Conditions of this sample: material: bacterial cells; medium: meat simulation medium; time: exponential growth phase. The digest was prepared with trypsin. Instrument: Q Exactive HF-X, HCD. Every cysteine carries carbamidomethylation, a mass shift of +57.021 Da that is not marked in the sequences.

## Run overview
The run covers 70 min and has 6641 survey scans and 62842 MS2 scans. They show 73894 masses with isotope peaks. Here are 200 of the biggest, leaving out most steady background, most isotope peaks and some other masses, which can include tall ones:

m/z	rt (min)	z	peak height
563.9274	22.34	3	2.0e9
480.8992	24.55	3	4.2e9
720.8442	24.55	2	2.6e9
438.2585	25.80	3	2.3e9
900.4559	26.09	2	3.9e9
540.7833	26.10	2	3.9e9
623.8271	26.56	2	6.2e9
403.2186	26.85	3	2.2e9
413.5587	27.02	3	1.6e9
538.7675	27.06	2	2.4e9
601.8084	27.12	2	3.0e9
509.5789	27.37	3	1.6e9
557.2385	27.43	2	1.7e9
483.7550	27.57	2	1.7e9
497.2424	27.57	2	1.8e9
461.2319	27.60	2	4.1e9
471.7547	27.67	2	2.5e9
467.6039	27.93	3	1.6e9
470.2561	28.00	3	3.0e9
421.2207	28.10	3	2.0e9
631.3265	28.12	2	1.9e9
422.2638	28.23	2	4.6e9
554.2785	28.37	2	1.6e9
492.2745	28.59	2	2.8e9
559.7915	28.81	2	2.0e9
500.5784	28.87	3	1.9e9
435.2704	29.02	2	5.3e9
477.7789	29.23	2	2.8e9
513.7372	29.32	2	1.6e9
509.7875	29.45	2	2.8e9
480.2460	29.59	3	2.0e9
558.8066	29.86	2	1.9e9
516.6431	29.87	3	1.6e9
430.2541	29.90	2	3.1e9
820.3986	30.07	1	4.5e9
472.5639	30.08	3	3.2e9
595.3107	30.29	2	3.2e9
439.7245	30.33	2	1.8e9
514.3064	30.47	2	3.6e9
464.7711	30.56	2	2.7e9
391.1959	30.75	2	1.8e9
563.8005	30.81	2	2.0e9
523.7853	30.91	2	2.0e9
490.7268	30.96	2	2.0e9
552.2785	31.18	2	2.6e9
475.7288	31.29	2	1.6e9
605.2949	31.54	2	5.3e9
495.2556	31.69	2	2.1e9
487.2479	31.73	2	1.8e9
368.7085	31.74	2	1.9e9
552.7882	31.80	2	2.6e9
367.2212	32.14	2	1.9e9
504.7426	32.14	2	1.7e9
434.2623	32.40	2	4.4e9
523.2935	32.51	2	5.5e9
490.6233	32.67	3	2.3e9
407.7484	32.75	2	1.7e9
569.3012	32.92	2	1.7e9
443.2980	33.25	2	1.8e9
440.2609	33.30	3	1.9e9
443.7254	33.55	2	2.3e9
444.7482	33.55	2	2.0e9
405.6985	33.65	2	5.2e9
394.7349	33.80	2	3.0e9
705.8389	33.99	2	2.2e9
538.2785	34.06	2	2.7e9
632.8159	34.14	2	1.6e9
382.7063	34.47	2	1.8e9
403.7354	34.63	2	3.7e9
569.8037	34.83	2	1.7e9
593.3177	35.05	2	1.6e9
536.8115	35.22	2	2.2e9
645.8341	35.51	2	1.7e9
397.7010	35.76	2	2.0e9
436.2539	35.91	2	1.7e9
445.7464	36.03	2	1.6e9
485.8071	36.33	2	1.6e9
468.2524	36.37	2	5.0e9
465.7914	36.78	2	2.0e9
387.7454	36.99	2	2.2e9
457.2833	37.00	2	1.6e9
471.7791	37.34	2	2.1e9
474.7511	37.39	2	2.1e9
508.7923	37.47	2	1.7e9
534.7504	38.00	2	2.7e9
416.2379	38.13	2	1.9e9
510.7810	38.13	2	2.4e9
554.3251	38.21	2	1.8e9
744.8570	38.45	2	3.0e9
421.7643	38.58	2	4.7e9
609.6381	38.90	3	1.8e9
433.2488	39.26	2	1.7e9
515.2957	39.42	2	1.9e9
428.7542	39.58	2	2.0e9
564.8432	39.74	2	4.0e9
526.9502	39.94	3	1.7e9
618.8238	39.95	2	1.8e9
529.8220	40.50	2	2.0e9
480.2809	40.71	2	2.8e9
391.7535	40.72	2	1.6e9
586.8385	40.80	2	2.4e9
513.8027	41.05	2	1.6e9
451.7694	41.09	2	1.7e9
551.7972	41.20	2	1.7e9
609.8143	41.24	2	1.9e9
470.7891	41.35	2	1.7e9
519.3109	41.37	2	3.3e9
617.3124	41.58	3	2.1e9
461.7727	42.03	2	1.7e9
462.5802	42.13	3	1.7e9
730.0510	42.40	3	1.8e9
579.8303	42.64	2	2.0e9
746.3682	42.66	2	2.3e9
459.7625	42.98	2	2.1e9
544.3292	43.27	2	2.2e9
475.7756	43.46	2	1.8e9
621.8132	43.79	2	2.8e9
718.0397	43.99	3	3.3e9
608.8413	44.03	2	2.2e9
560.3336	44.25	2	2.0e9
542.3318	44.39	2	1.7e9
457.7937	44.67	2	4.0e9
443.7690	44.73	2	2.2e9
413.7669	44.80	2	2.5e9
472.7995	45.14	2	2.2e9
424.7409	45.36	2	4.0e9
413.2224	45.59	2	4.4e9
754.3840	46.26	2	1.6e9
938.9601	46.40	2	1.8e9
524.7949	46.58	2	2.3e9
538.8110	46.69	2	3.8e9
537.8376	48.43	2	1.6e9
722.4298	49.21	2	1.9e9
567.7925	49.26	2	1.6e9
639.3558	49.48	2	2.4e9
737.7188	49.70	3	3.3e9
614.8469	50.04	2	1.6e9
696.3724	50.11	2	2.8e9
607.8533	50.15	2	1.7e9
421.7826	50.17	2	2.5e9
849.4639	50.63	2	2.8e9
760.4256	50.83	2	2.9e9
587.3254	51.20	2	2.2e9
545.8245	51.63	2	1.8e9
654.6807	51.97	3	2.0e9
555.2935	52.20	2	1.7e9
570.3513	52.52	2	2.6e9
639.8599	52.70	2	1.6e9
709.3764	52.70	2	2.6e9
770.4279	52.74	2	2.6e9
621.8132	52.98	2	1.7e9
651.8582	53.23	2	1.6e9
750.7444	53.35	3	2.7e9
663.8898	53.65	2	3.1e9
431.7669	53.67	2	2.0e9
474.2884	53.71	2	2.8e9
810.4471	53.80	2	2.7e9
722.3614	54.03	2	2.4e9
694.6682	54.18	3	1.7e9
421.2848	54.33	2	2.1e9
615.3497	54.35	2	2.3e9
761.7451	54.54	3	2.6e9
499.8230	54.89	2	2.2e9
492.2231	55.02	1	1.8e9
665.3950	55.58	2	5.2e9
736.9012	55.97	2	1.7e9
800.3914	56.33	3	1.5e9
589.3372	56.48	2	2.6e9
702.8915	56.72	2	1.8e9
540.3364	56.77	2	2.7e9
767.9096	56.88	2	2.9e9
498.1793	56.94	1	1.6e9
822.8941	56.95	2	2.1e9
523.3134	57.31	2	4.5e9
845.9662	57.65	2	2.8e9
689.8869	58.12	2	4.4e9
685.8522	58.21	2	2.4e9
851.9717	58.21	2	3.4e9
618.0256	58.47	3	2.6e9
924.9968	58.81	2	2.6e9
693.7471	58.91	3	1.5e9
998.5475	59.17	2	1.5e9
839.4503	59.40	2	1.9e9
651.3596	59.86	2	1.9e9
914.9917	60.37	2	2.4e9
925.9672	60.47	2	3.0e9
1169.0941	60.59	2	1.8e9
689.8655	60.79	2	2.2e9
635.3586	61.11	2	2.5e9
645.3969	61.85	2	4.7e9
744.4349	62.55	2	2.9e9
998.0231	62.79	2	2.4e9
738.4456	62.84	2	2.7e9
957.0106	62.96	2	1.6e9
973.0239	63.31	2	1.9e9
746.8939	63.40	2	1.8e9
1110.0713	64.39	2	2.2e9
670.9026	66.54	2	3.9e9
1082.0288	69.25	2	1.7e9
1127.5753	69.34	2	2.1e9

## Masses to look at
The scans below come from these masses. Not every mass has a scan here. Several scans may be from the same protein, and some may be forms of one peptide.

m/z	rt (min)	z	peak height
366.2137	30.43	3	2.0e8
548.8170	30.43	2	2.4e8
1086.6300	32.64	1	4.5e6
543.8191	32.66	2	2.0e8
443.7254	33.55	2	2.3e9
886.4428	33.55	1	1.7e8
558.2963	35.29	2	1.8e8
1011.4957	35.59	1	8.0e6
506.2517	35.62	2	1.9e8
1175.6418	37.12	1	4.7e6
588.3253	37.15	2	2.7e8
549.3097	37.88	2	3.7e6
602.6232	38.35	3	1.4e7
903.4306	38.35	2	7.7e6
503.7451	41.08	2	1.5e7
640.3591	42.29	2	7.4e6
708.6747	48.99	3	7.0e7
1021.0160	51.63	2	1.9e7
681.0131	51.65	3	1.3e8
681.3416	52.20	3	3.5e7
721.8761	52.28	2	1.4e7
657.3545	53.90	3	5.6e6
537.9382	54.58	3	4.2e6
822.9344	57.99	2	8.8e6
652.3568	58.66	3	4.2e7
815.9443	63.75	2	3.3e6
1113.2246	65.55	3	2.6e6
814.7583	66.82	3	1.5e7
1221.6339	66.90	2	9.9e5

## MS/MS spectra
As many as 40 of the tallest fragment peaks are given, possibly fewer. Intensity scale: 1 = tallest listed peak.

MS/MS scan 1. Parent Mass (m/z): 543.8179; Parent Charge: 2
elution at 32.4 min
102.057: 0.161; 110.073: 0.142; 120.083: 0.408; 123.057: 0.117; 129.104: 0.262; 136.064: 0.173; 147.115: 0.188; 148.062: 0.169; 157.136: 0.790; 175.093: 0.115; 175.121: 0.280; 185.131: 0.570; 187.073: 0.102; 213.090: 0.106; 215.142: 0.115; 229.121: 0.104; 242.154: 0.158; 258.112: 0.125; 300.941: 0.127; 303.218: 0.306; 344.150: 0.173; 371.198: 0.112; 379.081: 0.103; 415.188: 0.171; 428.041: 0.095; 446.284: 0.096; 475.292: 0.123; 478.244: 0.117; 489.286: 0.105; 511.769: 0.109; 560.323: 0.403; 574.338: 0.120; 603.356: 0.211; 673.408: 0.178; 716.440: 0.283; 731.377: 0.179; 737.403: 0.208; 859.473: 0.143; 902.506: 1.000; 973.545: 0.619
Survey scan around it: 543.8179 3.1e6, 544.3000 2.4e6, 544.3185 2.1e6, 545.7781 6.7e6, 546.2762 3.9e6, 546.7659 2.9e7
ID: IAGEIQQTVK, very high, 99%
From: DUF948 domain-containing protein (RAK27_06810, A0AAW9JXK2)
Fragment annotation: {"902.506": "y8", "157.136": "a2", "973.545": "y9", "185.131": "b2", "716.440": "y6", "129.104": "y1-H2O", "603.356": "y5", "147.115": "y1", "102.057": "immonium E", "242.154": "b3", "258.112": "int. AGE", "475.292": "y4", "371.198": "b4", "187.073": "int. GE"}

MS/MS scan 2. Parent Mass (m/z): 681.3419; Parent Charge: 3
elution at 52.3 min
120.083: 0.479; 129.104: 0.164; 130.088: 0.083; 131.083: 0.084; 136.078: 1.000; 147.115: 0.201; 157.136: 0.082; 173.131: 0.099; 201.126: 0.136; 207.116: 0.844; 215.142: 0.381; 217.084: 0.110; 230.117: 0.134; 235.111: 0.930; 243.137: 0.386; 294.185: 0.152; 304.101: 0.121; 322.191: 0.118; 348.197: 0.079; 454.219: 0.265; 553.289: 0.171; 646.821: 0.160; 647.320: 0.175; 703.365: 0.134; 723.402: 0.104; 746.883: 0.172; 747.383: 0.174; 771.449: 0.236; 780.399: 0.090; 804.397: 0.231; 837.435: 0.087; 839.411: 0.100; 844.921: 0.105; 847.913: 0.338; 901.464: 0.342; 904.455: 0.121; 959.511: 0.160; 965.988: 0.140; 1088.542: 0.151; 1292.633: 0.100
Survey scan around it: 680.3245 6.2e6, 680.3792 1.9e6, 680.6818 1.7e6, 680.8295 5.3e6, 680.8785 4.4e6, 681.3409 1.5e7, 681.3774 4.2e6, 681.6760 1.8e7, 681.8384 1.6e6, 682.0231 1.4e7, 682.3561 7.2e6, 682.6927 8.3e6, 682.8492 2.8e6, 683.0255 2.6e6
ID: YALSN[+0.9840]SLGFGGHNAVVCFK, very high, 98%
From: 3-oxoacyl-[acyl-carrier-protein] synthase 2 (fabF, A0AAW9K1L4)
Fragment annotation: {"136.078": "immonium Y", "235.111": "b2", "207.116": "a2", "120.083": "immonium F", "847.913": "y16++", "454.219": "y3", "804.397": "y15++", "147.115": "y1", "647.320": "y12++ 13C", "747.383": "y14++ 13C", "746.883": "y14++", "553.289": "y4", "129.104": "y1-H2O", "646.821": "y12++", "294.185": "y2", "1088.542": "y10", "201.126": "int. LS", "703.365": "y13++", "904.455": "y17++", "723.402": "y6", "1292.633": "y12", "173.131": "int. LS-CO", "837.435": "y7", "130.088": "y1-NH3", "348.197": "b3"}

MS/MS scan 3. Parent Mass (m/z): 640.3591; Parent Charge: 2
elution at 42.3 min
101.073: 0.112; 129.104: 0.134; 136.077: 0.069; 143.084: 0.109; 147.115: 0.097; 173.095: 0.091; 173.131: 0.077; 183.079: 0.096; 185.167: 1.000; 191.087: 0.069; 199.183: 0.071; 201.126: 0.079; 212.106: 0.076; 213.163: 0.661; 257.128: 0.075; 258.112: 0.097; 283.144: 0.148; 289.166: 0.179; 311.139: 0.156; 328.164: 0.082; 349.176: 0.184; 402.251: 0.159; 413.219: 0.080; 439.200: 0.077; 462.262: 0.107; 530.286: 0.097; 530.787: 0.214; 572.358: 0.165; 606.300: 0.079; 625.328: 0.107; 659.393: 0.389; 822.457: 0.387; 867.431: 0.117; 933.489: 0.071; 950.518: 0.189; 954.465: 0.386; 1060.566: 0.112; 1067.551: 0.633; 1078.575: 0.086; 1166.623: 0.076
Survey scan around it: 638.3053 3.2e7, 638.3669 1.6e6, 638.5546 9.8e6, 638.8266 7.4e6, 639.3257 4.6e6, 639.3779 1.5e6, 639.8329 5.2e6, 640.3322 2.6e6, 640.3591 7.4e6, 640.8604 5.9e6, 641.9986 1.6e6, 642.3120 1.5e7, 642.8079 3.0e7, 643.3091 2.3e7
ID: IVLSNQYISDK, very high, 99%
From: GntR family transcriptional regulator (RAK27_07825, A0AAW9JSI4)
Fragment annotation: {"185.167": "a2", "213.163": "b2", "1067.551": "y9", "954.465": "y8", "349.176": "y3", "129.104": "y1-H2O", "867.431": "y7", "101.073": "immonium Q", "625.328": "y5", "462.262": "y4", "147.115": "y1", "201.126": "int. LS", "173.131": "int. LS-CO", "1166.623": "y10", "136.077": "immonium Y"}
Likely co-fragmented peptide: EAGAQYSGILGGR (2+), giving b3 258.112, y3 289.166, y4 402.251, y6 572.358, y7 659.393, y8 822.457, y9 950.518, y11 1078.575

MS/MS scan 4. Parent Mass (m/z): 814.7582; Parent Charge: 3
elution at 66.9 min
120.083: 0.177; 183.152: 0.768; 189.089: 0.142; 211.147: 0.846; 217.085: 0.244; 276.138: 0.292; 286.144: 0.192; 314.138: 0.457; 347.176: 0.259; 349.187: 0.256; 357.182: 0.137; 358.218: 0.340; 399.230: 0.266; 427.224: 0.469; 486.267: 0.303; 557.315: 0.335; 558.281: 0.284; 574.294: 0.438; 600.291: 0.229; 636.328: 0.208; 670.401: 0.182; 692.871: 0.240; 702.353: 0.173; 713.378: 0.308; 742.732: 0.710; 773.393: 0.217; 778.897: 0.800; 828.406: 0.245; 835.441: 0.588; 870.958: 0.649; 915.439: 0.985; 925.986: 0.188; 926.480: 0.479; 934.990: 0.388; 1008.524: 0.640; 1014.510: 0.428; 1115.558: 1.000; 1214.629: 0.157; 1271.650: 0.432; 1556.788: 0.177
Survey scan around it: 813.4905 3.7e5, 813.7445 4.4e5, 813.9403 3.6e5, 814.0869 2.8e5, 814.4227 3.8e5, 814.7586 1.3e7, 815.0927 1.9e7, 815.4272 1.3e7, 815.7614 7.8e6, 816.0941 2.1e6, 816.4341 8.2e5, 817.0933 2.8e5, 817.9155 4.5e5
ID: TDPLFQAIGDLGVTVSDLNHSSR, very high, 99%
From: DUF948 domain-containing protein (RAK27_06810, A0AAW9JXK2)
Fragment annotation: {"1115.558": "y10", "915.439": "y8", "211.147": "int. PL", "778.897": "y15++", "183.152": "int. PL-CO", "742.732": "y21+++", "870.958": "y17++", "1008.524": "y19++", "835.441": "y16++", "926.480": "b9-NH3", "427.224": "b4", "314.138": "b3", "574.294": "b5", "1271.650": "y12", "1014.510": "y9", "934.990": "y18++", "358.218": "int. PLF", "557.315": "int. PLFQA", "713.378": "y6", "276.138": "int. FQ", "558.281": "y10++", "399.230": "a4", "347.176": "int. FQA", "349.187": "y3", "828.406": "y7", "217.085": "b2", "692.871": "y13++", "600.291": "y5", "773.393": "b7", "636.328": "y12++", "286.144": "a3", "925.986": "y18-H2O++", "670.401": "int. PLFQAI", "1556.788": "y15", "120.083": "immonium F", "702.353": "b6", "1214.629": "y11", "189.089": "a2", "357.182": "int. AIGD"}

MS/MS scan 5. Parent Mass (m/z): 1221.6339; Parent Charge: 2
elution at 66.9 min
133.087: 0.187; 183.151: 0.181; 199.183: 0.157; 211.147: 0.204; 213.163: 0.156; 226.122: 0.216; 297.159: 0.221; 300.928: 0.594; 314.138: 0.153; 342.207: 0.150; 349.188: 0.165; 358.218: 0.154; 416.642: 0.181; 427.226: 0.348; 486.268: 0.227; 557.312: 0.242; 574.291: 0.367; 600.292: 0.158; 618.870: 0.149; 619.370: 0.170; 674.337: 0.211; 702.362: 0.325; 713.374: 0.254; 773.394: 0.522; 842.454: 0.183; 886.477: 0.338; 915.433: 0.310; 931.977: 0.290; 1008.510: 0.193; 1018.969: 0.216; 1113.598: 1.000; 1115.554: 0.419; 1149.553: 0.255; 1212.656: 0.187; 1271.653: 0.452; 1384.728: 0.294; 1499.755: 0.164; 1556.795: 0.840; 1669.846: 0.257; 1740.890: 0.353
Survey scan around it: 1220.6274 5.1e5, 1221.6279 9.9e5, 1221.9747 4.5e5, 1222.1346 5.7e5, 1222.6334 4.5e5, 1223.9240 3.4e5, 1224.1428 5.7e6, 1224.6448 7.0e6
Same neutral mass as scan 4, at another charge and at about the same time. Shared peaks include that scan's y3, y5, y6, y8, y10, y12, y15 and y19++.
ID: TDPLFQAIGDLGVTVSDLNHSSR, very high, 99%
From: DUF948 domain-containing protein (RAK27_06810, A0AAW9JXK2)
Fragment annotation: {"1113.598": "y21++", "1556.795": "y15", "773.394": "b7", "1271.653": "y12", "1115.554": "y10", "574.291": "b5", "1740.890": "y17", "427.226": "b4", "886.477": "b8", "702.362": "b6", "915.433": "y8", "1384.728": "y13", "1669.846": "y16", "713.374": "y6", "557.312": "int. PLFQA", "211.147": "int. PL", "1008.510": "y19++", "183.151": "int. PL-CO", "349.188": "y3", "1499.755": "y14", "600.292": "y5", "358.218": "int. PLF", "314.138": "b3"}

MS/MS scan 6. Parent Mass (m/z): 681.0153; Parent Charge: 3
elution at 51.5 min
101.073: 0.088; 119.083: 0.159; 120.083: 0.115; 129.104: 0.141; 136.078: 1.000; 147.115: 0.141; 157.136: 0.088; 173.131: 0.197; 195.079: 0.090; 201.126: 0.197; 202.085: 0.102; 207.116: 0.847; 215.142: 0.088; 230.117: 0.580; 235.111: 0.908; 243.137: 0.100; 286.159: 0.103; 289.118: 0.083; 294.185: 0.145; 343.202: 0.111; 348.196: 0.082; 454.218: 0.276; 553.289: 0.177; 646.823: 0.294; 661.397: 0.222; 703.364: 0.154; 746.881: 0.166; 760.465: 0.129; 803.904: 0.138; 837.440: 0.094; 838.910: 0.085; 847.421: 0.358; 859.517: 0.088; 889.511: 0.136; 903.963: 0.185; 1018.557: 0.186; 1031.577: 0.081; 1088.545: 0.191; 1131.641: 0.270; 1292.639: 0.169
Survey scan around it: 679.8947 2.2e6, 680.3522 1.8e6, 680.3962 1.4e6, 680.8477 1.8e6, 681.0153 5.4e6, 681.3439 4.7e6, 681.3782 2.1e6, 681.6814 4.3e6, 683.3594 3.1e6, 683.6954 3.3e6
Against scan 2, this peptide measures about 0.98 Da lighter. Shared peaks include scan 2's y3, y4, y7, y10, y12, y12++, y13++ and y14++. Moved by the same mass, divided by the ion's charge: scan 2's y15++ to 803.904, y16++ to 847.421, y17++ to 903.963.
ID: YALSNSLGFGGHNAVVCFK, very high, 99%
From: 3-oxoacyl-[acyl-carrier-protein] synthase 2 (fabF, A0AAW9K1L4)
Fragment annotation: {"136.078": "immonium Y", "235.111": "b2", "207.116": "a2", "847.421": "y16++", "646.823": "y12++", "454.218": "y3", "173.131": "int. LS-CO", "201.126": "int. LS", "1088.545": "y10", "903.963": "y17++", "553.289": "y4", "1292.639": "y12", "746.881": "y14++", "703.364": "y13++", "294.185": "y2", "147.115": "y1", "129.104": "y1-H2O", "803.904": "y15++", "120.083": "immonium F", "202.085": "int. SN", "837.440": "y7", "838.910": "y16-NH3++", "289.118": "int. SNS", "348.196": "b3"}

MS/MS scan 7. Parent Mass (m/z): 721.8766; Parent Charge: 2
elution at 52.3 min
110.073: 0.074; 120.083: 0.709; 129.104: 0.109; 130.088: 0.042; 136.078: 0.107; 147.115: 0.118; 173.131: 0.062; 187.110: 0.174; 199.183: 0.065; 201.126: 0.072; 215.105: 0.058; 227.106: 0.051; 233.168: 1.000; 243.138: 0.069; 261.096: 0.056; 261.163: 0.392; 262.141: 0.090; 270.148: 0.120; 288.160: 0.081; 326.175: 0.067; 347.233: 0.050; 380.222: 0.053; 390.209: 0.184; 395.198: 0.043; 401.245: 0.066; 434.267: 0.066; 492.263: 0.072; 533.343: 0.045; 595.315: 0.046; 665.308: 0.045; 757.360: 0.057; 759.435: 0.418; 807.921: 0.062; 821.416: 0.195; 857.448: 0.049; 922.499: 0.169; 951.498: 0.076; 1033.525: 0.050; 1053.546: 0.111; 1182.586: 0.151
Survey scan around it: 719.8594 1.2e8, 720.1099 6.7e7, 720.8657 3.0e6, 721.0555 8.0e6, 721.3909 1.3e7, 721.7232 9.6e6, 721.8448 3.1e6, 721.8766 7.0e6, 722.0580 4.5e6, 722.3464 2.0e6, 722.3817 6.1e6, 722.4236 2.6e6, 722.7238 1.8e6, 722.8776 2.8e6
ID: FLEMYPEVSVTK, very high, 99%
From: EbsA family protein (RAK27_17725, A0AAW9KED2)
Fragment annotation: {"233.168": "a2", "120.083": "immonium F", "759.435": "y7", "261.163": "b2", "390.209": "b3", "187.110": "int. VS", "922.499": "y8", "1182.586": "y10", "270.148": "int. SVT-H2O", "147.115": "y1", "1053.546": "y9", "129.104": "y1-H2O", "136.078": "immonium Y", "288.160": "int. SVT", "201.126": "int. VT", "243.138": "int. LE", "326.175": "int. PEV", "434.267": "y4", "173.131": "int. VT-CO", "261.096": "int. EM", "380.222": "y7++", "227.106": "int. PE", "347.233": "y3", "130.088": "y1-NH3"}

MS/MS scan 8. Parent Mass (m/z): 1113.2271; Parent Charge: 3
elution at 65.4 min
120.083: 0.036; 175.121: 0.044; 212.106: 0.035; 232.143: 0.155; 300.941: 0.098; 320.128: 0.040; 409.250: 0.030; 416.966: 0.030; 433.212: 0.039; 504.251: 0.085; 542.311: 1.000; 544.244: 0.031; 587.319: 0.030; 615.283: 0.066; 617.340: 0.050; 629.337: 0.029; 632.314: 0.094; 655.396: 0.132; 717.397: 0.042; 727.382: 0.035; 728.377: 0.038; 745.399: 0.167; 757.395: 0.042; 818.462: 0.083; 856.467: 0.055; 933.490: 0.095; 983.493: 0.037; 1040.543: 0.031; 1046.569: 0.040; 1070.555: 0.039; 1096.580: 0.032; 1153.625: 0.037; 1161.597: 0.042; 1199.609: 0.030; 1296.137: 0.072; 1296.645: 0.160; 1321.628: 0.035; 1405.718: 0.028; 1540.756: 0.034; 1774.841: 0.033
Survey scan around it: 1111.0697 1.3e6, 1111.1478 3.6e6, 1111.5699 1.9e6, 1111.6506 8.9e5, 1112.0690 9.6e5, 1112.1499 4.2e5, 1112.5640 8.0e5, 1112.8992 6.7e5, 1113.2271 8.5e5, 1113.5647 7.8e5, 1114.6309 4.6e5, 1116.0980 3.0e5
ID: ALQDGFLPPTIGYQVVDEACDLDYIPNVGR selected as M+2, moderate, 80%; alternatively ALQDGFLPPTIGYQ[+0.9840]VVDEACDLDYIPNVGR selected as M+1, very low, 10%
A deamidated peptide is hard to tell from a heavier isotope of the unmodified one.
From: 3-oxoacyl-[acyl-carrier-protein] synthase 2 (fabF, A0AAW9K1L4)
Fragment annotation, taking the likeliest candidate: {"542.311": "y5", "745.399": "b7", "1296.645": "y23++ 13C", "232.143": "y2", "655.396": "y6", "933.490": "y8", "632.314": "b6", "818.462": "y7", "1296.137": "y23++", "615.283": "b6-NH3", "175.121": "y1", "717.397": "a7", "1161.597": "y10", "1046.569": "y9", "320.128": "int. DGF", "433.212": "int. DGFL", "728.377": "b7-NH3", "1153.625": "b11", "120.083": "immonium F", "212.106": "int. PN", "727.382": "b7-H2O", "1321.628": "y11", "1040.543": "b10", "409.250": "int. LPPT", "629.337": "int. PPTIGY"}

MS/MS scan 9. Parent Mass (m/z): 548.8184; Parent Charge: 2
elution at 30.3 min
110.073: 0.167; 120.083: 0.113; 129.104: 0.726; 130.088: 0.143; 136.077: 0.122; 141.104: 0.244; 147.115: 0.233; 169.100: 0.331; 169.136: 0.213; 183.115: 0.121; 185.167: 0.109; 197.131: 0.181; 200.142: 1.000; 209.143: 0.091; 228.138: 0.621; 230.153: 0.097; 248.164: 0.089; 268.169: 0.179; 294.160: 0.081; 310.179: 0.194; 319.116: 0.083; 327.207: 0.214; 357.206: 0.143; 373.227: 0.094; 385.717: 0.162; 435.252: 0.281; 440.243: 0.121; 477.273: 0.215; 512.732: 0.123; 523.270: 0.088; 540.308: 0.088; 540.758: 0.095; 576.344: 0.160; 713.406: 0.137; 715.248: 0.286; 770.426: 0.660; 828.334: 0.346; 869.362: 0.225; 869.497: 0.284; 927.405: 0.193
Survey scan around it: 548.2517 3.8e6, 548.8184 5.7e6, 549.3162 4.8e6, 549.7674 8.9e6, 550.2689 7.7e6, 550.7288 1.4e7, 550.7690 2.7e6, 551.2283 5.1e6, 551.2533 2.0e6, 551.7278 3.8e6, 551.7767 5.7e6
ID: NLVGHVTGATK, very high, 99%
From: DUF948 domain-containing protein (RAK27_06810, A0AAW9JXK2)
Fragment annotation: {"200.142": "a2", "129.104": "y1-H2O", "770.426": "y8", "228.138": "b2", "869.497": "y9", "435.252": "y9++", "147.115": "y1", "477.273": "y5", "327.207": "b3", "310.179": "b3-NH3", "110.073": "immonium H", "385.717": "y8++", "576.344": "y6", "130.088": "y1-NH3", "357.206": "y7++", "713.406": "y7", "230.153": "y2-H2O", "248.164": "y2", "540.308": "precursor-NH3++", "294.160": "int. VGH"}

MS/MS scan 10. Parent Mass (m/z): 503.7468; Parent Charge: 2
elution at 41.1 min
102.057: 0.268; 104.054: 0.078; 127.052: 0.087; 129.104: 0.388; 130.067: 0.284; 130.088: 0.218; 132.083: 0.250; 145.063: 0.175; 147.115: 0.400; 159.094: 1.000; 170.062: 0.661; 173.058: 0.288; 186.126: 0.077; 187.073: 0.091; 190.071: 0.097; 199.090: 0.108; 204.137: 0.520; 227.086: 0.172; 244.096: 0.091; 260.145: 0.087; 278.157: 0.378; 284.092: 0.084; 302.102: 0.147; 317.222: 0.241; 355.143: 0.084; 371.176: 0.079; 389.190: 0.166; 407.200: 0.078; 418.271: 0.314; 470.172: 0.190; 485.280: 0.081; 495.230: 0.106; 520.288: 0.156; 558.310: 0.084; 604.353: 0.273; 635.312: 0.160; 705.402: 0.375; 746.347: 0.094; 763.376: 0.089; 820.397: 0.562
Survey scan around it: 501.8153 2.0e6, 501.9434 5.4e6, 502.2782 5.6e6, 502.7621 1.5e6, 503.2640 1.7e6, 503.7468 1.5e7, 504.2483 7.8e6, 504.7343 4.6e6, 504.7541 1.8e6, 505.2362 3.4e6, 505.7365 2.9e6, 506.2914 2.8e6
ID: WGQDLEMK, high, 90%
From: EbsA family protein (RAK27_17725, A0AAW9KED2)
Fragment annotation: {"159.094": "immonium W", "820.397": "y7", "147.115": "y1", "129.104": "y1-H2O", "278.157": "y2", "102.057": "immonium E", "130.088": "y1-NH3", "470.172": "b4-NH3", "389.190": "y3-H2O", "635.312": "y5", "520.288": "y4", "495.230": "precursor-NH3++", "746.347": "y6-NH3", "244.096": "int. QD", "763.376": "y6", "260.145": "y2-H2O", "355.143": "b3-NH3", "407.200": "y3", "104.054": "immonium M"}

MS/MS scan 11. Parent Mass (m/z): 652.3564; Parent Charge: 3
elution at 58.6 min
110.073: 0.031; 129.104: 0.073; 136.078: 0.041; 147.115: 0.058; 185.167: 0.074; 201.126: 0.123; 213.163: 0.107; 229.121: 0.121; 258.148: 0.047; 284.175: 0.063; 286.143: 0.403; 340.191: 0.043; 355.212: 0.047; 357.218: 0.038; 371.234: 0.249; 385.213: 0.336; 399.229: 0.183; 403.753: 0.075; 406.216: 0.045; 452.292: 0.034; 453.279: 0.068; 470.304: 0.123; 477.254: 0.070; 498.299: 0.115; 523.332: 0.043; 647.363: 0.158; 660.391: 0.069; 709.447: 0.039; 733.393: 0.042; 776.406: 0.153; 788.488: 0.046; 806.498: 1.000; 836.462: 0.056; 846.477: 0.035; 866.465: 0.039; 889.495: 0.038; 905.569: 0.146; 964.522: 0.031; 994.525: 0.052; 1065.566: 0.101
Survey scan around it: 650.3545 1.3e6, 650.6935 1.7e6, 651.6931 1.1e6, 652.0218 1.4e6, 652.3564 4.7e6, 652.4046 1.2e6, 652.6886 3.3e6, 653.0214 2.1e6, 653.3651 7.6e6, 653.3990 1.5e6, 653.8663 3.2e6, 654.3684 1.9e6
ID: SMVGHLLGAAGAIEGIACVK selected as M+1, high, 90%
From: 3-oxoacyl-[acyl-carrier-protein] synthase 2 (fabF, A0AAW9K1L4)
Fragment annotation: {"647.363": "y6", "776.406": "y7", "1065.566": "b12", "129.104": "y1-H2O", "477.254": "y4", "147.115": "y1", "994.525": "b11", "406.216": "y3", "866.465": "b9", "889.495": "y8", "110.073": "immonium H"}

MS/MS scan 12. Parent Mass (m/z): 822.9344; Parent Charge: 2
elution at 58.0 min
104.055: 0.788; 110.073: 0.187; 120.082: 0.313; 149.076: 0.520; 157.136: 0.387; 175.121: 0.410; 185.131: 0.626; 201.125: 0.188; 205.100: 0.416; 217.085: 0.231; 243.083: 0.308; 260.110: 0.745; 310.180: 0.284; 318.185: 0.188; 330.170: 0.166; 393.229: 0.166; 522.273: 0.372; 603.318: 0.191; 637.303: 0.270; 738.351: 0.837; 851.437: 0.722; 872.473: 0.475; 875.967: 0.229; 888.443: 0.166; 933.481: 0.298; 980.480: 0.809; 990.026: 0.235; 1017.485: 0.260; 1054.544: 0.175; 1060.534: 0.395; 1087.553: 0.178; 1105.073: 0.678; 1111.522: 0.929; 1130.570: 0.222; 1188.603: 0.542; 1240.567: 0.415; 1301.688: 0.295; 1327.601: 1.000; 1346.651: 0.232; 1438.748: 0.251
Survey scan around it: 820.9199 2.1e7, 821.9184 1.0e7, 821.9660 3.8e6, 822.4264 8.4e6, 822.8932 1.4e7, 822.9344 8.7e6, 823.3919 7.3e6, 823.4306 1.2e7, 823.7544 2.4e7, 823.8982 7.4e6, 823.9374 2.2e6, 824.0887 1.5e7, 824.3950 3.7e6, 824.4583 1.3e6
ID: LALSELENMGYIYK selected as M+1, high, 90%
From: GntR family transcriptional regulator (RAK27_07825, A0AAW9JSI4)
Fragment annotation: {"104.055": "immonium M", "185.131": "b2", "157.136": "a2", "310.180": "y2", "1017.485": "y8", "1346.651": "y11", "1130.570": "y9", "888.443": "y7"}

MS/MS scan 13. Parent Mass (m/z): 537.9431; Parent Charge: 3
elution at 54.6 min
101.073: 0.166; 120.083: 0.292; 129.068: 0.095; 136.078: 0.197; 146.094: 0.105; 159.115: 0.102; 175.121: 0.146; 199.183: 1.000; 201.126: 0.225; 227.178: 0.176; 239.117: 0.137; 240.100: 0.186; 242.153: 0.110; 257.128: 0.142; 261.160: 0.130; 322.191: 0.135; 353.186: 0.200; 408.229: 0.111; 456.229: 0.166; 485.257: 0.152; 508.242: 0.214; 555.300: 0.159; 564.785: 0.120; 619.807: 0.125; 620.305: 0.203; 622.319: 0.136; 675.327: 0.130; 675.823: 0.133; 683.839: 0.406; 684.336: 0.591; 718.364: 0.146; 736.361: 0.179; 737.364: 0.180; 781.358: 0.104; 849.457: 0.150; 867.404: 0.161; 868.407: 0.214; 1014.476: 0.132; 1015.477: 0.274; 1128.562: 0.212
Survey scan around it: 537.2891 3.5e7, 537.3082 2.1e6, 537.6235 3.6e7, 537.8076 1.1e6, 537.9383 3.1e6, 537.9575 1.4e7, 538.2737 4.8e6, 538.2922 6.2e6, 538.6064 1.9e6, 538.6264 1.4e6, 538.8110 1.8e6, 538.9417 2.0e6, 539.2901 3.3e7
ID: NDEHSVVLYFFNK, high, 90%
From: EbsA family protein (RAK27_17725, A0AAW9KED2)
Fragment annotation: {"120.083": "immonium F", "136.078": "immonium Y", "555.300": "y4", "718.364": "y5", "261.160": "y2", "408.229": "y3", "781.358": "b7"}
Likely co-fragmented peptide: LIQQLFMNHYFR (3+), giving y1 175.121, b2 227.178, y2 322.191, y3 485.257, y4 622.319, y5 736.361, y6 867.404, y7 1014.476

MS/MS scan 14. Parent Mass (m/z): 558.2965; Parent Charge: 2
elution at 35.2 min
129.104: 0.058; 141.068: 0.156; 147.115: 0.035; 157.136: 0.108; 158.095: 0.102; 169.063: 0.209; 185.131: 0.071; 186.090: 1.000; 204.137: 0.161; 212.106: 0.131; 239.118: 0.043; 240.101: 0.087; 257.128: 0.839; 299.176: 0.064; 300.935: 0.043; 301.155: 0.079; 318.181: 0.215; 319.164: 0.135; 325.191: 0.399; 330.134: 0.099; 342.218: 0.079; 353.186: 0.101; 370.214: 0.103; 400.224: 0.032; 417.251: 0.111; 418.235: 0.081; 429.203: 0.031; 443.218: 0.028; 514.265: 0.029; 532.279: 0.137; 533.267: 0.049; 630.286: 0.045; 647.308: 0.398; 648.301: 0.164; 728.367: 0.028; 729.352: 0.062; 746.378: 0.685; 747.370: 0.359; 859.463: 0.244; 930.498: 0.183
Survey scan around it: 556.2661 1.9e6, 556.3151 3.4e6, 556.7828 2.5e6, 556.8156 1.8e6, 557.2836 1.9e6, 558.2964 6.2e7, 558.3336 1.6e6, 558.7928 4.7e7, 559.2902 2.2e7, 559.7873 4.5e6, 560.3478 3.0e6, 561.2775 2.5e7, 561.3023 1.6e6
ID: ANALVDDVNGK, very high, 99%
From: DUF948 domain-containing protein (RAK27_06810, A0AAW9JXK2)
Fragment annotation: {"186.090": "b2", "257.128": "b3", "746.378": "y7", "647.308": "y6", "859.463": "y8", "318.181": "y3", "169.063": "b2-NH3", "930.498": "y9", "204.137": "y2", "532.279": "y5", "417.251": "y4", "157.136": "int. AL-CO", "370.214": "b4", "158.095": "a2", "353.186": "b4-NH3", "330.134": "int. VDD", "240.101": "b3-NH3", "301.155": "y3-NH3", "342.218": "a4", "185.131": "int. AL", "299.176": "int. NAL", "729.352": "y7-NH3", "129.104": "y1-H2O", "630.286": "y6-NH3", "239.118": "b3-H2O", "147.115": "y1", "400.224": "y4-NH3", "429.203": "int. VDDV", "514.265": "y5-H2O", "443.218": "int. LVDD", "728.367": "y7-H2O"}

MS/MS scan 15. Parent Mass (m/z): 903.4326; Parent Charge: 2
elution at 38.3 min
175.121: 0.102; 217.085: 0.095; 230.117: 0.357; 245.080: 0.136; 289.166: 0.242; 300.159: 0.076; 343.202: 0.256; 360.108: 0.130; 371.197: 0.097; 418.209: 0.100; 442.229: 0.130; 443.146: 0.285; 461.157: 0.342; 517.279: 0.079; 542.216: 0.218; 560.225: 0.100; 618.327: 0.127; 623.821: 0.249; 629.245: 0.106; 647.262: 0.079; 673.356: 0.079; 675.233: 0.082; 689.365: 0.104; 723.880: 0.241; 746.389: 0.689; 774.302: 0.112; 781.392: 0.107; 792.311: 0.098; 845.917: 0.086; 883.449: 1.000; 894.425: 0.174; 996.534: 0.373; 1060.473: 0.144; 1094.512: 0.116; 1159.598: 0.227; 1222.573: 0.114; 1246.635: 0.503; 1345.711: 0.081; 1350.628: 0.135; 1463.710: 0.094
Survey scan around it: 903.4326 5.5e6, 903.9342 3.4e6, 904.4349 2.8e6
ID: DEDTVSYIHGATVENR, very high, 99%
From: EbsA family protein (RAK27_17725, A0AAW9KED2)
Fragment annotation: {"883.449": "y8", "746.389": "y7", "1246.635": "y11", "996.534": "y9", "230.117": "int. GAT", "461.157": "b4", "443.146": "b4-H2O", "623.821": "y11++", "289.166": "y2", "723.880": "y13++", "1159.598": "y10", "542.216": "b5-H2O", "894.425": "precursor-H2O++", "1060.473": "b9", "245.080": "b2", "442.229": "y8++", "360.108": "b3", "618.327": "y5", "781.392": "y14++", "629.245": "b6-H2O", "689.365": "y6", "175.121": "y1", "560.225": "b5", "418.209": "y3", "792.311": "b7-H2O", "217.085": "a2", "845.917": "y15++", "1345.711": "y12", "647.262": "b6", "517.279": "y4", "673.356": "y12++"}

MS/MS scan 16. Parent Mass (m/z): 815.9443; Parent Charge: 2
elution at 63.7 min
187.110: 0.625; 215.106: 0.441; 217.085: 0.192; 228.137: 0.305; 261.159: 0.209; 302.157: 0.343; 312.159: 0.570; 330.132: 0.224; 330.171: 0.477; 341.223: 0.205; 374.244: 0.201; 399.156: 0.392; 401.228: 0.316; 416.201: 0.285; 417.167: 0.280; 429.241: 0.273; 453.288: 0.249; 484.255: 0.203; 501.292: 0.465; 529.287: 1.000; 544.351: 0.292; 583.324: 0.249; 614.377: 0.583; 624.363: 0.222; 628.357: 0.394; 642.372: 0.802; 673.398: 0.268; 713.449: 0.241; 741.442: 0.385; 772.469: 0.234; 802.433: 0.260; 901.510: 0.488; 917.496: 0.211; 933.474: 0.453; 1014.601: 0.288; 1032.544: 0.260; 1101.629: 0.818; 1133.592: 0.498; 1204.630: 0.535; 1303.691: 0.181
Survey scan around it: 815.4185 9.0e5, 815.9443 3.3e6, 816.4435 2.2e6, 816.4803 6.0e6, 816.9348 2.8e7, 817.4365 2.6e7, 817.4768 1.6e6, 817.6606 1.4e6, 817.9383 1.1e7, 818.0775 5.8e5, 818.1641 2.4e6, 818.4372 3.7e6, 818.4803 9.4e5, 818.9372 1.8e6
ID: DVDSLSIEVEGLLNK, very high, 99%
From: DUF948 domain-containing protein (RAK27_06810, A0AAW9JXK2)
Fragment annotation: {"1101.629": "y10", "642.372": "y12-H2O++", "187.110": "a2", "901.510": "y8", "215.106": "b2", "399.156": "b4-H2O", "544.351": "y5", "1014.601": "y9", "417.167": "b4", "673.398": "y6", "772.469": "y7", "330.132": "b3", "261.159": "y2", "341.223": "int. LLN", "374.244": "y3"}
Likely co-fragmented peptide: DTIVATVMSNLGFHK (2+), giving b2 217.085, b3 330.171, b4 429.241, y7 802.433, y8 933.474, y9 1032.544, y10 1133.592, y11 1204.630, y12 1303.691

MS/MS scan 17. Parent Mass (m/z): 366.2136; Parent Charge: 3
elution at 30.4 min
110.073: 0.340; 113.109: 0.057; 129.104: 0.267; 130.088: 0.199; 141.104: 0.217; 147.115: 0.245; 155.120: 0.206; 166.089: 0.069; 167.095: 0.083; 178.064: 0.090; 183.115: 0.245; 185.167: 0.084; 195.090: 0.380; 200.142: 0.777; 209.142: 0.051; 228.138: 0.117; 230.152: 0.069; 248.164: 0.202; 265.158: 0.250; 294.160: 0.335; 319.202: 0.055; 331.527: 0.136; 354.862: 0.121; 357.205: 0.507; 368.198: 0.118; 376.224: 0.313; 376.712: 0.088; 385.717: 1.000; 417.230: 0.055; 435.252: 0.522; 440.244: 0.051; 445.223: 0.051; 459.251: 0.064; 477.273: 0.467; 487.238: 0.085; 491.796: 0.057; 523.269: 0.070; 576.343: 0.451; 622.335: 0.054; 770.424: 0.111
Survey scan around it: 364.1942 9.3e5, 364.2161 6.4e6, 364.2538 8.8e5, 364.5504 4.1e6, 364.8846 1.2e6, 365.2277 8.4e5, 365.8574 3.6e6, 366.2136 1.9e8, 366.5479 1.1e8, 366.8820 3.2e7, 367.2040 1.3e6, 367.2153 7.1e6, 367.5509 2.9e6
Same neutral mass as scan 9, at another charge and at about the same time. Shared peaks include that scan's y1, y2, y5, y6, y7++, y8, y8++ and y9++.
ID: NLVGHVTGATK, very high, 99%
From: DUF948 domain-containing protein (RAK27_06810, A0AAW9JXK2)
Fragment annotation: {"385.717": "y8++", "200.142": "a2", "435.252": "y9++", "357.205": "y7++", "477.273": "y5", "576.343": "y6", "195.090": "int. GH", "110.073": "immonium H", "294.160": "int. VGH", "376.224": "y4", "129.104": "y1-H2O", "147.115": "y1", "248.164": "y2", "130.088": "y1-NH3", "228.138": "b2", "770.424": "y8", "376.712": "y8-H2O++", "167.095": "int. GH-CO", "230.152": "y2-H2O", "491.796": "y10++", "319.202": "y3"}

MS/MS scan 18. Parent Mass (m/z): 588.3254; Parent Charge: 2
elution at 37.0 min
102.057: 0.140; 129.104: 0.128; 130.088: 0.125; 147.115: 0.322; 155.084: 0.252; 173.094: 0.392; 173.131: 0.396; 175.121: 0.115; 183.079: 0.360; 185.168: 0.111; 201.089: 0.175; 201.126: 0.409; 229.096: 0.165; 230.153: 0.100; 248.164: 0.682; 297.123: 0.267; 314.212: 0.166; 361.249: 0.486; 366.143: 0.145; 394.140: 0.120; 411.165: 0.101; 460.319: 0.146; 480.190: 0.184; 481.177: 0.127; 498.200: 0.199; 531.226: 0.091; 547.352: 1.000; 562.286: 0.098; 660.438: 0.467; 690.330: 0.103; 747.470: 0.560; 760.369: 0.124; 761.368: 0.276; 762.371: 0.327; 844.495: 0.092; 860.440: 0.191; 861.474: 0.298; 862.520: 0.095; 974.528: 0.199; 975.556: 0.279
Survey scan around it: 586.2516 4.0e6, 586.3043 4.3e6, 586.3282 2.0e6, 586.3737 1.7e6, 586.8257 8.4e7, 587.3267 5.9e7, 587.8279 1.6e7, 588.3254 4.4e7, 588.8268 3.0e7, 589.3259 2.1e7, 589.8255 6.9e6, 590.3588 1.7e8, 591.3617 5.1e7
ID: EANNSISVITK, very high, 99%
From: DUF948 domain-containing protein (RAK27_06810, A0AAW9JXK2)
Fragment annotation: {"547.352": "y5", "248.164": "y2", "747.470": "y7", "361.249": "y3", "660.438": "y6", "201.126": "int. SI", "173.131": "int. SI-CO", "173.094": "a2", "183.079": "b2-H2O", "147.115": "y1", "975.556": "y9", "297.123": "b3-H2O", "498.200": "b5-H2O", "201.089": "b2", "314.212": "int. VIT", "229.096": "int. NN", "460.319": "y4", "102.057": "a1", "129.104": "y1-H2O", "130.088": "y1-NH3", "411.165": "b4-H2O", "230.153": "y2-H2O", "844.495": "y8-NH3"}

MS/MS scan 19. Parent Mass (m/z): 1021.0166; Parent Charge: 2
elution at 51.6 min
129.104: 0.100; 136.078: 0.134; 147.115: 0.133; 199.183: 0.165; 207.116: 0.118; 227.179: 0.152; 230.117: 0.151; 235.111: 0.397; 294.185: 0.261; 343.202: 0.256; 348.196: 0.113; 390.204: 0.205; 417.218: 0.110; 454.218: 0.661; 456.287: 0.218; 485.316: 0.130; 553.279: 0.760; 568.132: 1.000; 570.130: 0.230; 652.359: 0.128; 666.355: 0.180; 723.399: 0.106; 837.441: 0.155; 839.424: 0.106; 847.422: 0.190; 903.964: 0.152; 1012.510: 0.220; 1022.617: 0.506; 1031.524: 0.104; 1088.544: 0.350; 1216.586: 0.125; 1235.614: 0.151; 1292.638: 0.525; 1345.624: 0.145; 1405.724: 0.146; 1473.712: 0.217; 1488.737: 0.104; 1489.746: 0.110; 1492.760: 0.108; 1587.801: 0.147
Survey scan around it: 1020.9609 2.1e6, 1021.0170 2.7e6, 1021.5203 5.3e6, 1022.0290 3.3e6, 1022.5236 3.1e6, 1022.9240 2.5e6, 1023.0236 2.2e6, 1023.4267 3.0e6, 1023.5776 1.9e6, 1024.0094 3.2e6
Same neutral mass as scan 6, in a different charge state and at about the same time. Shared peaks include that scan's y1, y2, y3, y7, y10, y12, y16++ and y17++.
ID: YALSNSLGFGGHNAVVCFK, very high, 99%
From: 3-oxoacyl-[acyl-carrier-protein] synthase 2 (fabF, A0AAW9K1L4)
Fragment annotation: {"454.218": "y3", "1292.638": "y12", "235.111": "b2", "1088.544": "y10", "294.185": "y2", "1012.510": "precursor-NH3++", "847.422": "y16++", "837.441": "y7", "903.964": "y17++", "1235.614": "y11", "1587.801": "b16", "1405.724": "y13", "136.078": "immonium Y", "147.115": "y1", "652.359": "y5", "207.116": "a2", "348.196": "b3", "1489.746": "b15 13C", "417.218": "b4-H2O", "1492.760": "y14", "723.399": "y6", "1031.524": "y9", "1488.737": "b15", "129.104": "y1-H2O"}

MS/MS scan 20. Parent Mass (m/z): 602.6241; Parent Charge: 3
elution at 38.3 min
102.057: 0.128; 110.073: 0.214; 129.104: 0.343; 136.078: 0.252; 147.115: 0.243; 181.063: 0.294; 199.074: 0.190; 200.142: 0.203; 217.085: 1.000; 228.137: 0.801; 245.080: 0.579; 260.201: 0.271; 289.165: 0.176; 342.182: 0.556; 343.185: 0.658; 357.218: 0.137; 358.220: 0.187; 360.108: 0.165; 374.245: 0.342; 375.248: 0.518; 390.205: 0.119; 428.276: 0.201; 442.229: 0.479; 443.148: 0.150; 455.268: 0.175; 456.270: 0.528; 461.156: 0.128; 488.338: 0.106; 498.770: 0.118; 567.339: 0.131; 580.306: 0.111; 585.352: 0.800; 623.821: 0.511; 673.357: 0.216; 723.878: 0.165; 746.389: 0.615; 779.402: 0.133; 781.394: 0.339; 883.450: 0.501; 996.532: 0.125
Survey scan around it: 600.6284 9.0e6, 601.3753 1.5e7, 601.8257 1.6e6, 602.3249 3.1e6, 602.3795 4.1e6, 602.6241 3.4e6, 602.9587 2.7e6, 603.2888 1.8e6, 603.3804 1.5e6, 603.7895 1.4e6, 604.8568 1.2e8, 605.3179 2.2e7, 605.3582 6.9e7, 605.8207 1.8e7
Same neutral mass as scan 15, in a different charge state and at about the same time. The peaks in common include scan 15's y7, y8, y8++, y9, y11++, y12++, y13++ and y14++.
ID: DEDTVSYIHGATVENR, very high, 99%
From: EbsA family protein (RAK27_17725, A0AAW9KED2)
Fragment annotation: {"217.085": "a2", "746.389": "y7", "245.080": "b2", "623.821": "y11++", "883.450": "y8", "442.229": "y8++", "781.394": "y14++", "136.078": "immonium Y", "673.357": "y12++", "110.073": "immonium H", "289.165": "y2", "360.108": "b3", "723.878": "y13++", "443.148": "b4-H2O", "461.156": "b4", "102.057": "immonium E", "996.532": "y9", "498.770": "y9++", "580.306": "y10++"}

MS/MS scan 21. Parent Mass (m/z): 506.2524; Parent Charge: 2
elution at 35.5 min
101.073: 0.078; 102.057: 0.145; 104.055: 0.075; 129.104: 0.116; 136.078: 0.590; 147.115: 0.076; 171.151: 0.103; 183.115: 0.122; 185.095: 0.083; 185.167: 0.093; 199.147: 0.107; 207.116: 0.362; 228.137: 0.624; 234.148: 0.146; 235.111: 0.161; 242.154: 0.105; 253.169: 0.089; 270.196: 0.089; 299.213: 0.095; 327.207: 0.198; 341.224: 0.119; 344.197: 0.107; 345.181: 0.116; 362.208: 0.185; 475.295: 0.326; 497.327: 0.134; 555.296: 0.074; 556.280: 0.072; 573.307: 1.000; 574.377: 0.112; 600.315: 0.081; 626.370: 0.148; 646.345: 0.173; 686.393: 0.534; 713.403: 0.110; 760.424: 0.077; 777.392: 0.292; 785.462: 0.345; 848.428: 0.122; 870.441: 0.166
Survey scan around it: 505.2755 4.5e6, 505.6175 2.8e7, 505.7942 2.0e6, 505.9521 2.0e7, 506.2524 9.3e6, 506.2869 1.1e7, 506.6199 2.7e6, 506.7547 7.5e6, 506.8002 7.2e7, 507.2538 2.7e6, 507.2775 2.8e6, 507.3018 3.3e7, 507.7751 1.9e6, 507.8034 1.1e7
ID: YAMGEEIAK, very high, 99%
From: 3-oxoacyl-[acyl-carrier-protein] synthase 2 (fabF, A0AAW9K1L4)
Fragment annotation: {"136.078": "immonium Y", "207.116": "a2", "777.392": "y7", "646.345": "y6", "235.111": "b2", "102.057": "immonium E", "848.428": "y8", "129.104": "y1-H2O", "147.115": "y1", "104.055": "immonium M"}
Likely co-fragmented peptide: LRVQEEDAVIQSK (3+), giving y2 234.148, b2 270.196, y3 362.208, y4 475.295, b4 497.327, b5 626.370, b7 870.441

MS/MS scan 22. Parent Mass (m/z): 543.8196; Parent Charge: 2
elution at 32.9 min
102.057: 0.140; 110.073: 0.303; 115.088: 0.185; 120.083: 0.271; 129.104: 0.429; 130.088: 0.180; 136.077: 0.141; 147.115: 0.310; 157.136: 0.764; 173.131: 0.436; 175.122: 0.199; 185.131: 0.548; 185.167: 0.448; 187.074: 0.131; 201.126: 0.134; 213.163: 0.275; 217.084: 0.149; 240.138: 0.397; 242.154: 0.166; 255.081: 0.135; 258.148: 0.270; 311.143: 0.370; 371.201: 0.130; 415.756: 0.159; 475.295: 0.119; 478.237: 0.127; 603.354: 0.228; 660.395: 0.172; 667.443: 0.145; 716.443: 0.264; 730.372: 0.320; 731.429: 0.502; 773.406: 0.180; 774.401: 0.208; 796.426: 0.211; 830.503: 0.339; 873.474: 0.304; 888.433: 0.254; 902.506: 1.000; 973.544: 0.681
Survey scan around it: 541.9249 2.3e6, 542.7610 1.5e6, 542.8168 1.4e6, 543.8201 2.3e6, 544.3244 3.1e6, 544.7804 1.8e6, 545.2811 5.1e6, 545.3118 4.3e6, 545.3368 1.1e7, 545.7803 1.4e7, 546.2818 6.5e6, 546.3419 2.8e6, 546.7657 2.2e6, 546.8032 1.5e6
The same precursor as scan 1 and at about the same time. Recurring here: that scan's b3, b4, y1, y4, y5, y6, y8 and y9.
ID: IAGEIQQTVK, very high, 99%
From: DUF948 domain-containing protein (RAK27_06810, A0AAW9JXK2)
Fragment annotation: {"902.506": "y8", "157.136": "a2", "973.544": "y9", "185.131": "b2", "129.104": "y1-H2O", "147.115": "y1", "716.443": "y6", "603.354": "y5", "130.088": "y1-NH3", "242.154": "b3", "102.057": "immonium E", "371.201": "b4", "475.295": "y4"}

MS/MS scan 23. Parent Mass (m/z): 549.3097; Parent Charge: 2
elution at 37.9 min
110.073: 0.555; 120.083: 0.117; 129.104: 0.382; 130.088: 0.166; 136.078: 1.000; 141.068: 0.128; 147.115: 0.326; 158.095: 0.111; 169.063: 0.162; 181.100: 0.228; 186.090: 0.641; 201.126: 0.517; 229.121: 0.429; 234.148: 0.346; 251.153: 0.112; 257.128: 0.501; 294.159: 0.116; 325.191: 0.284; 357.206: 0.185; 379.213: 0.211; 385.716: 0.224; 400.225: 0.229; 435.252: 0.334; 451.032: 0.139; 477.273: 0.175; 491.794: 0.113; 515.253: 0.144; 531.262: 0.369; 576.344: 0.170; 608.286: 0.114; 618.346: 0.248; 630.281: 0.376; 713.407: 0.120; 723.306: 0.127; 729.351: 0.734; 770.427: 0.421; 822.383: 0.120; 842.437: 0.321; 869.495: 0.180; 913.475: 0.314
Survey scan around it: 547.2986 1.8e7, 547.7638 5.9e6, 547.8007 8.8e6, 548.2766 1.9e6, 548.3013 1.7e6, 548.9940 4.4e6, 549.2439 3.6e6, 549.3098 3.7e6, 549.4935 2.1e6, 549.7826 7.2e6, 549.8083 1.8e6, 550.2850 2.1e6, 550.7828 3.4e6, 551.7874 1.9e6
Against scan 9, this peptide measures about 0.98 Da heavier. Shared peaks include scan 9's y5, y6, y7, y7++, y8, y8++, y9 and y9++. Moved by the same mass: that scan's b2 to 229.121.
ID: N[+0.9840]LVGHVTGATK, very high, 99%
From: DUF948 domain-containing protein (RAK27_06810, A0AAW9JXK2)
Fragment annotation: {"110.073": "immonium H", "201.126": "a2", "229.121": "b2", "770.427": "y8", "129.104": "y1-H2O", "435.252": "y9++", "147.115": "y1", "385.716": "y8++", "357.206": "y7++", "869.495": "y9", "477.273": "y5", "576.344": "y6", "130.088": "y1-NH3", "713.407": "y7", "294.159": "int. VGH", "491.794": "y10++"}

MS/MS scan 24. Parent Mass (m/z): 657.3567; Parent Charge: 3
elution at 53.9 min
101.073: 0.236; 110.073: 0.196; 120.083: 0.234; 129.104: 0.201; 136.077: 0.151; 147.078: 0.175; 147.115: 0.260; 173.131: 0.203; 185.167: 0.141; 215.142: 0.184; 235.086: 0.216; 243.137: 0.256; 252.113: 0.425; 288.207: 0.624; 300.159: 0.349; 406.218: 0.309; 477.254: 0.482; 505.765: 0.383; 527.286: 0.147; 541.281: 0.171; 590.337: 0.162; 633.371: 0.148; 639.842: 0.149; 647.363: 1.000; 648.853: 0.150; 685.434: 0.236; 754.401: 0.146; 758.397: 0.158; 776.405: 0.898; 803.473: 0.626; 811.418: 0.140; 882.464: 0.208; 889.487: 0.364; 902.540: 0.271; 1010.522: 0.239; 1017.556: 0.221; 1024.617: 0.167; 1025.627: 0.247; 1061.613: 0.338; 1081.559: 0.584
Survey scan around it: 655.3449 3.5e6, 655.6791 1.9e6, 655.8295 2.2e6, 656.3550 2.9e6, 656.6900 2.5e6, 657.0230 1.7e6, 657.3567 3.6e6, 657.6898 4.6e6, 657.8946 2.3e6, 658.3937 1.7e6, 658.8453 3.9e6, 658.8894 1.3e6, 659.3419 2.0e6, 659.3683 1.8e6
ID: SM[+15.9949]VGHLLGAAGAIEGIACVK, very high, 99%
From: 3-oxoacyl-[acyl-carrier-protein] synthase 2 (fabF, A0AAW9K1L4)
Fragment annotation: {"647.363": "y6", "776.405": "y7", "1081.559": "b12", "477.254": "y4", "505.765": "b11++", "889.487": "y8", "300.159": "int. IEG", "406.218": "y3", "147.115": "y1", "243.137": "int. IE", "1010.522": "b11", "1017.556": "y10", "882.464": "b9", "129.104": "y1-H2O", "110.073": "immonium H", "215.142": "int. IE-CO", "541.281": "b12++", "590.337": "y5", "758.397": "y7-H2O", "754.401": "b7", "811.418": "b8"}

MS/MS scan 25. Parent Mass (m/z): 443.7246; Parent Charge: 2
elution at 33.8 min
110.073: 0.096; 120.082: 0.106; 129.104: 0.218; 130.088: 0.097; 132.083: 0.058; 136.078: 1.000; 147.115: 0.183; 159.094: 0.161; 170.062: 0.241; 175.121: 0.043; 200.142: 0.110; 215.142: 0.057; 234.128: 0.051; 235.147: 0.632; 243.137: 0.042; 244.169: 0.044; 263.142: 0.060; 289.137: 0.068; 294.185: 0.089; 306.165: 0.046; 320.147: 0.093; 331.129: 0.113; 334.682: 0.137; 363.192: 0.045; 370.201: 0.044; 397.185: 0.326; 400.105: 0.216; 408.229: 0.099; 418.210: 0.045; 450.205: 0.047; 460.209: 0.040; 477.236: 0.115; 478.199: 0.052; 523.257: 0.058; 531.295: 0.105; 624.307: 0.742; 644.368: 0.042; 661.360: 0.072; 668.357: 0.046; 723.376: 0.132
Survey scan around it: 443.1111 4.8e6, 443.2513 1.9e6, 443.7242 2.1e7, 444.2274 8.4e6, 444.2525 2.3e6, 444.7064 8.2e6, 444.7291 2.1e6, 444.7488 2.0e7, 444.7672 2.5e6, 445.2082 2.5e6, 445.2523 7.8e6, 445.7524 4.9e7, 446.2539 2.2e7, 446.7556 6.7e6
ID: YVTDNFK, high, 90%; alternatively SDQFVYK, very low, 5%
Different peptides fit this precursor.
From: Dihydrolipoyl dehydrogenase (lpdA, A0AAW9K3A7)
Fragment annotation, taking the likeliest candidate: {"136.078": "immonium Y", "624.307": "y5", "235.147": "a2", "129.104": "y1-H2O", "147.115": "y1", "723.376": "y6", "331.129": "int. TDN", "120.082": "immonium F", "408.229": "y3", "130.088": "y1-NH3", "294.185": "y2", "263.142": "b2", "523.257": "y4", "478.199": "int. TDNF"}

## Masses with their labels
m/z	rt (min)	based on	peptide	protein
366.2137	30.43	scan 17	NLVGHVTGATK	DUF948 domain-containing protein (A0AAW9JXK2)
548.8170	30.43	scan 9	NLVGHVTGATK	DUF948 domain-containing protein (A0AAW9JXK2)
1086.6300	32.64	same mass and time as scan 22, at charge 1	IAGEIQQTVK	DUF948 domain-containing protein (A0AAW9JXK2)
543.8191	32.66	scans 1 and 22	IAGEIQQTVK	DUF948 domain-containing protein (A0AAW9JXK2)
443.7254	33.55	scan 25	YVTDNFK	lpdA
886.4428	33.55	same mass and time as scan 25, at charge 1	YVTDNFK	lpdA
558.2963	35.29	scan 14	ANALVDDVNGK	DUF948 domain-containing protein (A0AAW9JXK2)
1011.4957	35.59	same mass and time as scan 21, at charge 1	YAMGEEIAK	fabF
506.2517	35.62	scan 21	YAMGEEIAK	fabF
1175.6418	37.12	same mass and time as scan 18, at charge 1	EANNSISVITK	DUF948 domain-containing protein (A0AAW9JXK2)
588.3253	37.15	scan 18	EANNSISVITK	DUF948 domain-containing protein (A0AAW9JXK2)
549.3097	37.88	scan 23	N[+0.9840]LVGHVTGATK	DUF948 domain-containing protein (A0AAW9JXK2)
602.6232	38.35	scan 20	DEDTVSYIHGATVENR	EbsA family protein (A0AAW9KED2)
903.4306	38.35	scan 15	DEDTVSYIHGATVENR	EbsA family protein (A0AAW9KED2)
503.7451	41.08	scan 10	WGQDLEMK	EbsA family protein (A0AAW9KED2)
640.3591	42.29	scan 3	IVLSNQYISDK	GntR family transcriptional regulator (A0AAW9JSI4)
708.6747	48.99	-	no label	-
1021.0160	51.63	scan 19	YALSNSLGFGGHNAVVCFK	fabF
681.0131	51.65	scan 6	YALSNSLGFGGHNAVVCFK	fabF
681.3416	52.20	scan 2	YALSN[+0.9840]SLGFGGHNAVVCFK	fabF
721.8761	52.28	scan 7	FLEMYPEVSVTK	EbsA family protein (A0AAW9KED2)
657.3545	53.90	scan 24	SM[+15.9949]VGHLLGAAGAIEGIACVK	fabF
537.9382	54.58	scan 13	NDEHSVVLYFFNK	EbsA family protein (A0AAW9KED2)
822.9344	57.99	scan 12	LALSELENMGYIYK selected as M+1	GntR family transcriptional regulator (A0AAW9JSI4)
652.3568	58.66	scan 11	SMVGHLLGAAGAIEGIACVK selected as M+1	fabF
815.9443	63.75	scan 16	DVDSLSIEVEGLLNK	DUF948 domain-containing protein (A0AAW9JXK2)
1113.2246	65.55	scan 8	ALQDGFLPPTIGYQVVDEACDLDYIPNVGR selected as M+2 (uncertain)	fabF
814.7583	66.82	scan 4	TDPLFQAIGDLGVTVSDLNHSSR	DUF948 domain-containing protein (A0AAW9JXK2)
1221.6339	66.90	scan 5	TDPLFQAIGDLGVTVSDLNHSSR	DUF948 domain-containing protein (A0AAW9JXK2)

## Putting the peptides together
- Scans 1, 4, 5, 9, 14, 16, 17, 18, 22 and 23: 6 peptides of DUF948 domain-containing protein (RAK27_06810, A0AAW9JXK2). These scans cover residues 32-78 and 82-115 of its 147 residues.
- Scans 2, 6, 8, 11, 19, 21 and 24: 4 peptides of 3-oxoacyl-[acyl-carrier-protein] synthase 2 (fabF, A0AAW9K1L4). These scans cover residues 318-326, 335-384 and 391-409 of its 414 residues.
- Scans 3 and 12: 2 peptides of GntR family transcriptional regulator (RAK27_07825, A0AAW9JSI4). These scans cover residues 51-64 and 108-118 of its 242 residues.
- Scans 7, 10, 13, 15 and 20: 4 peptides of EbsA family protein (RAK27_17725, A0AAW9KED2). These scans cover residues 98-118 and 128-155 of its 164 residues.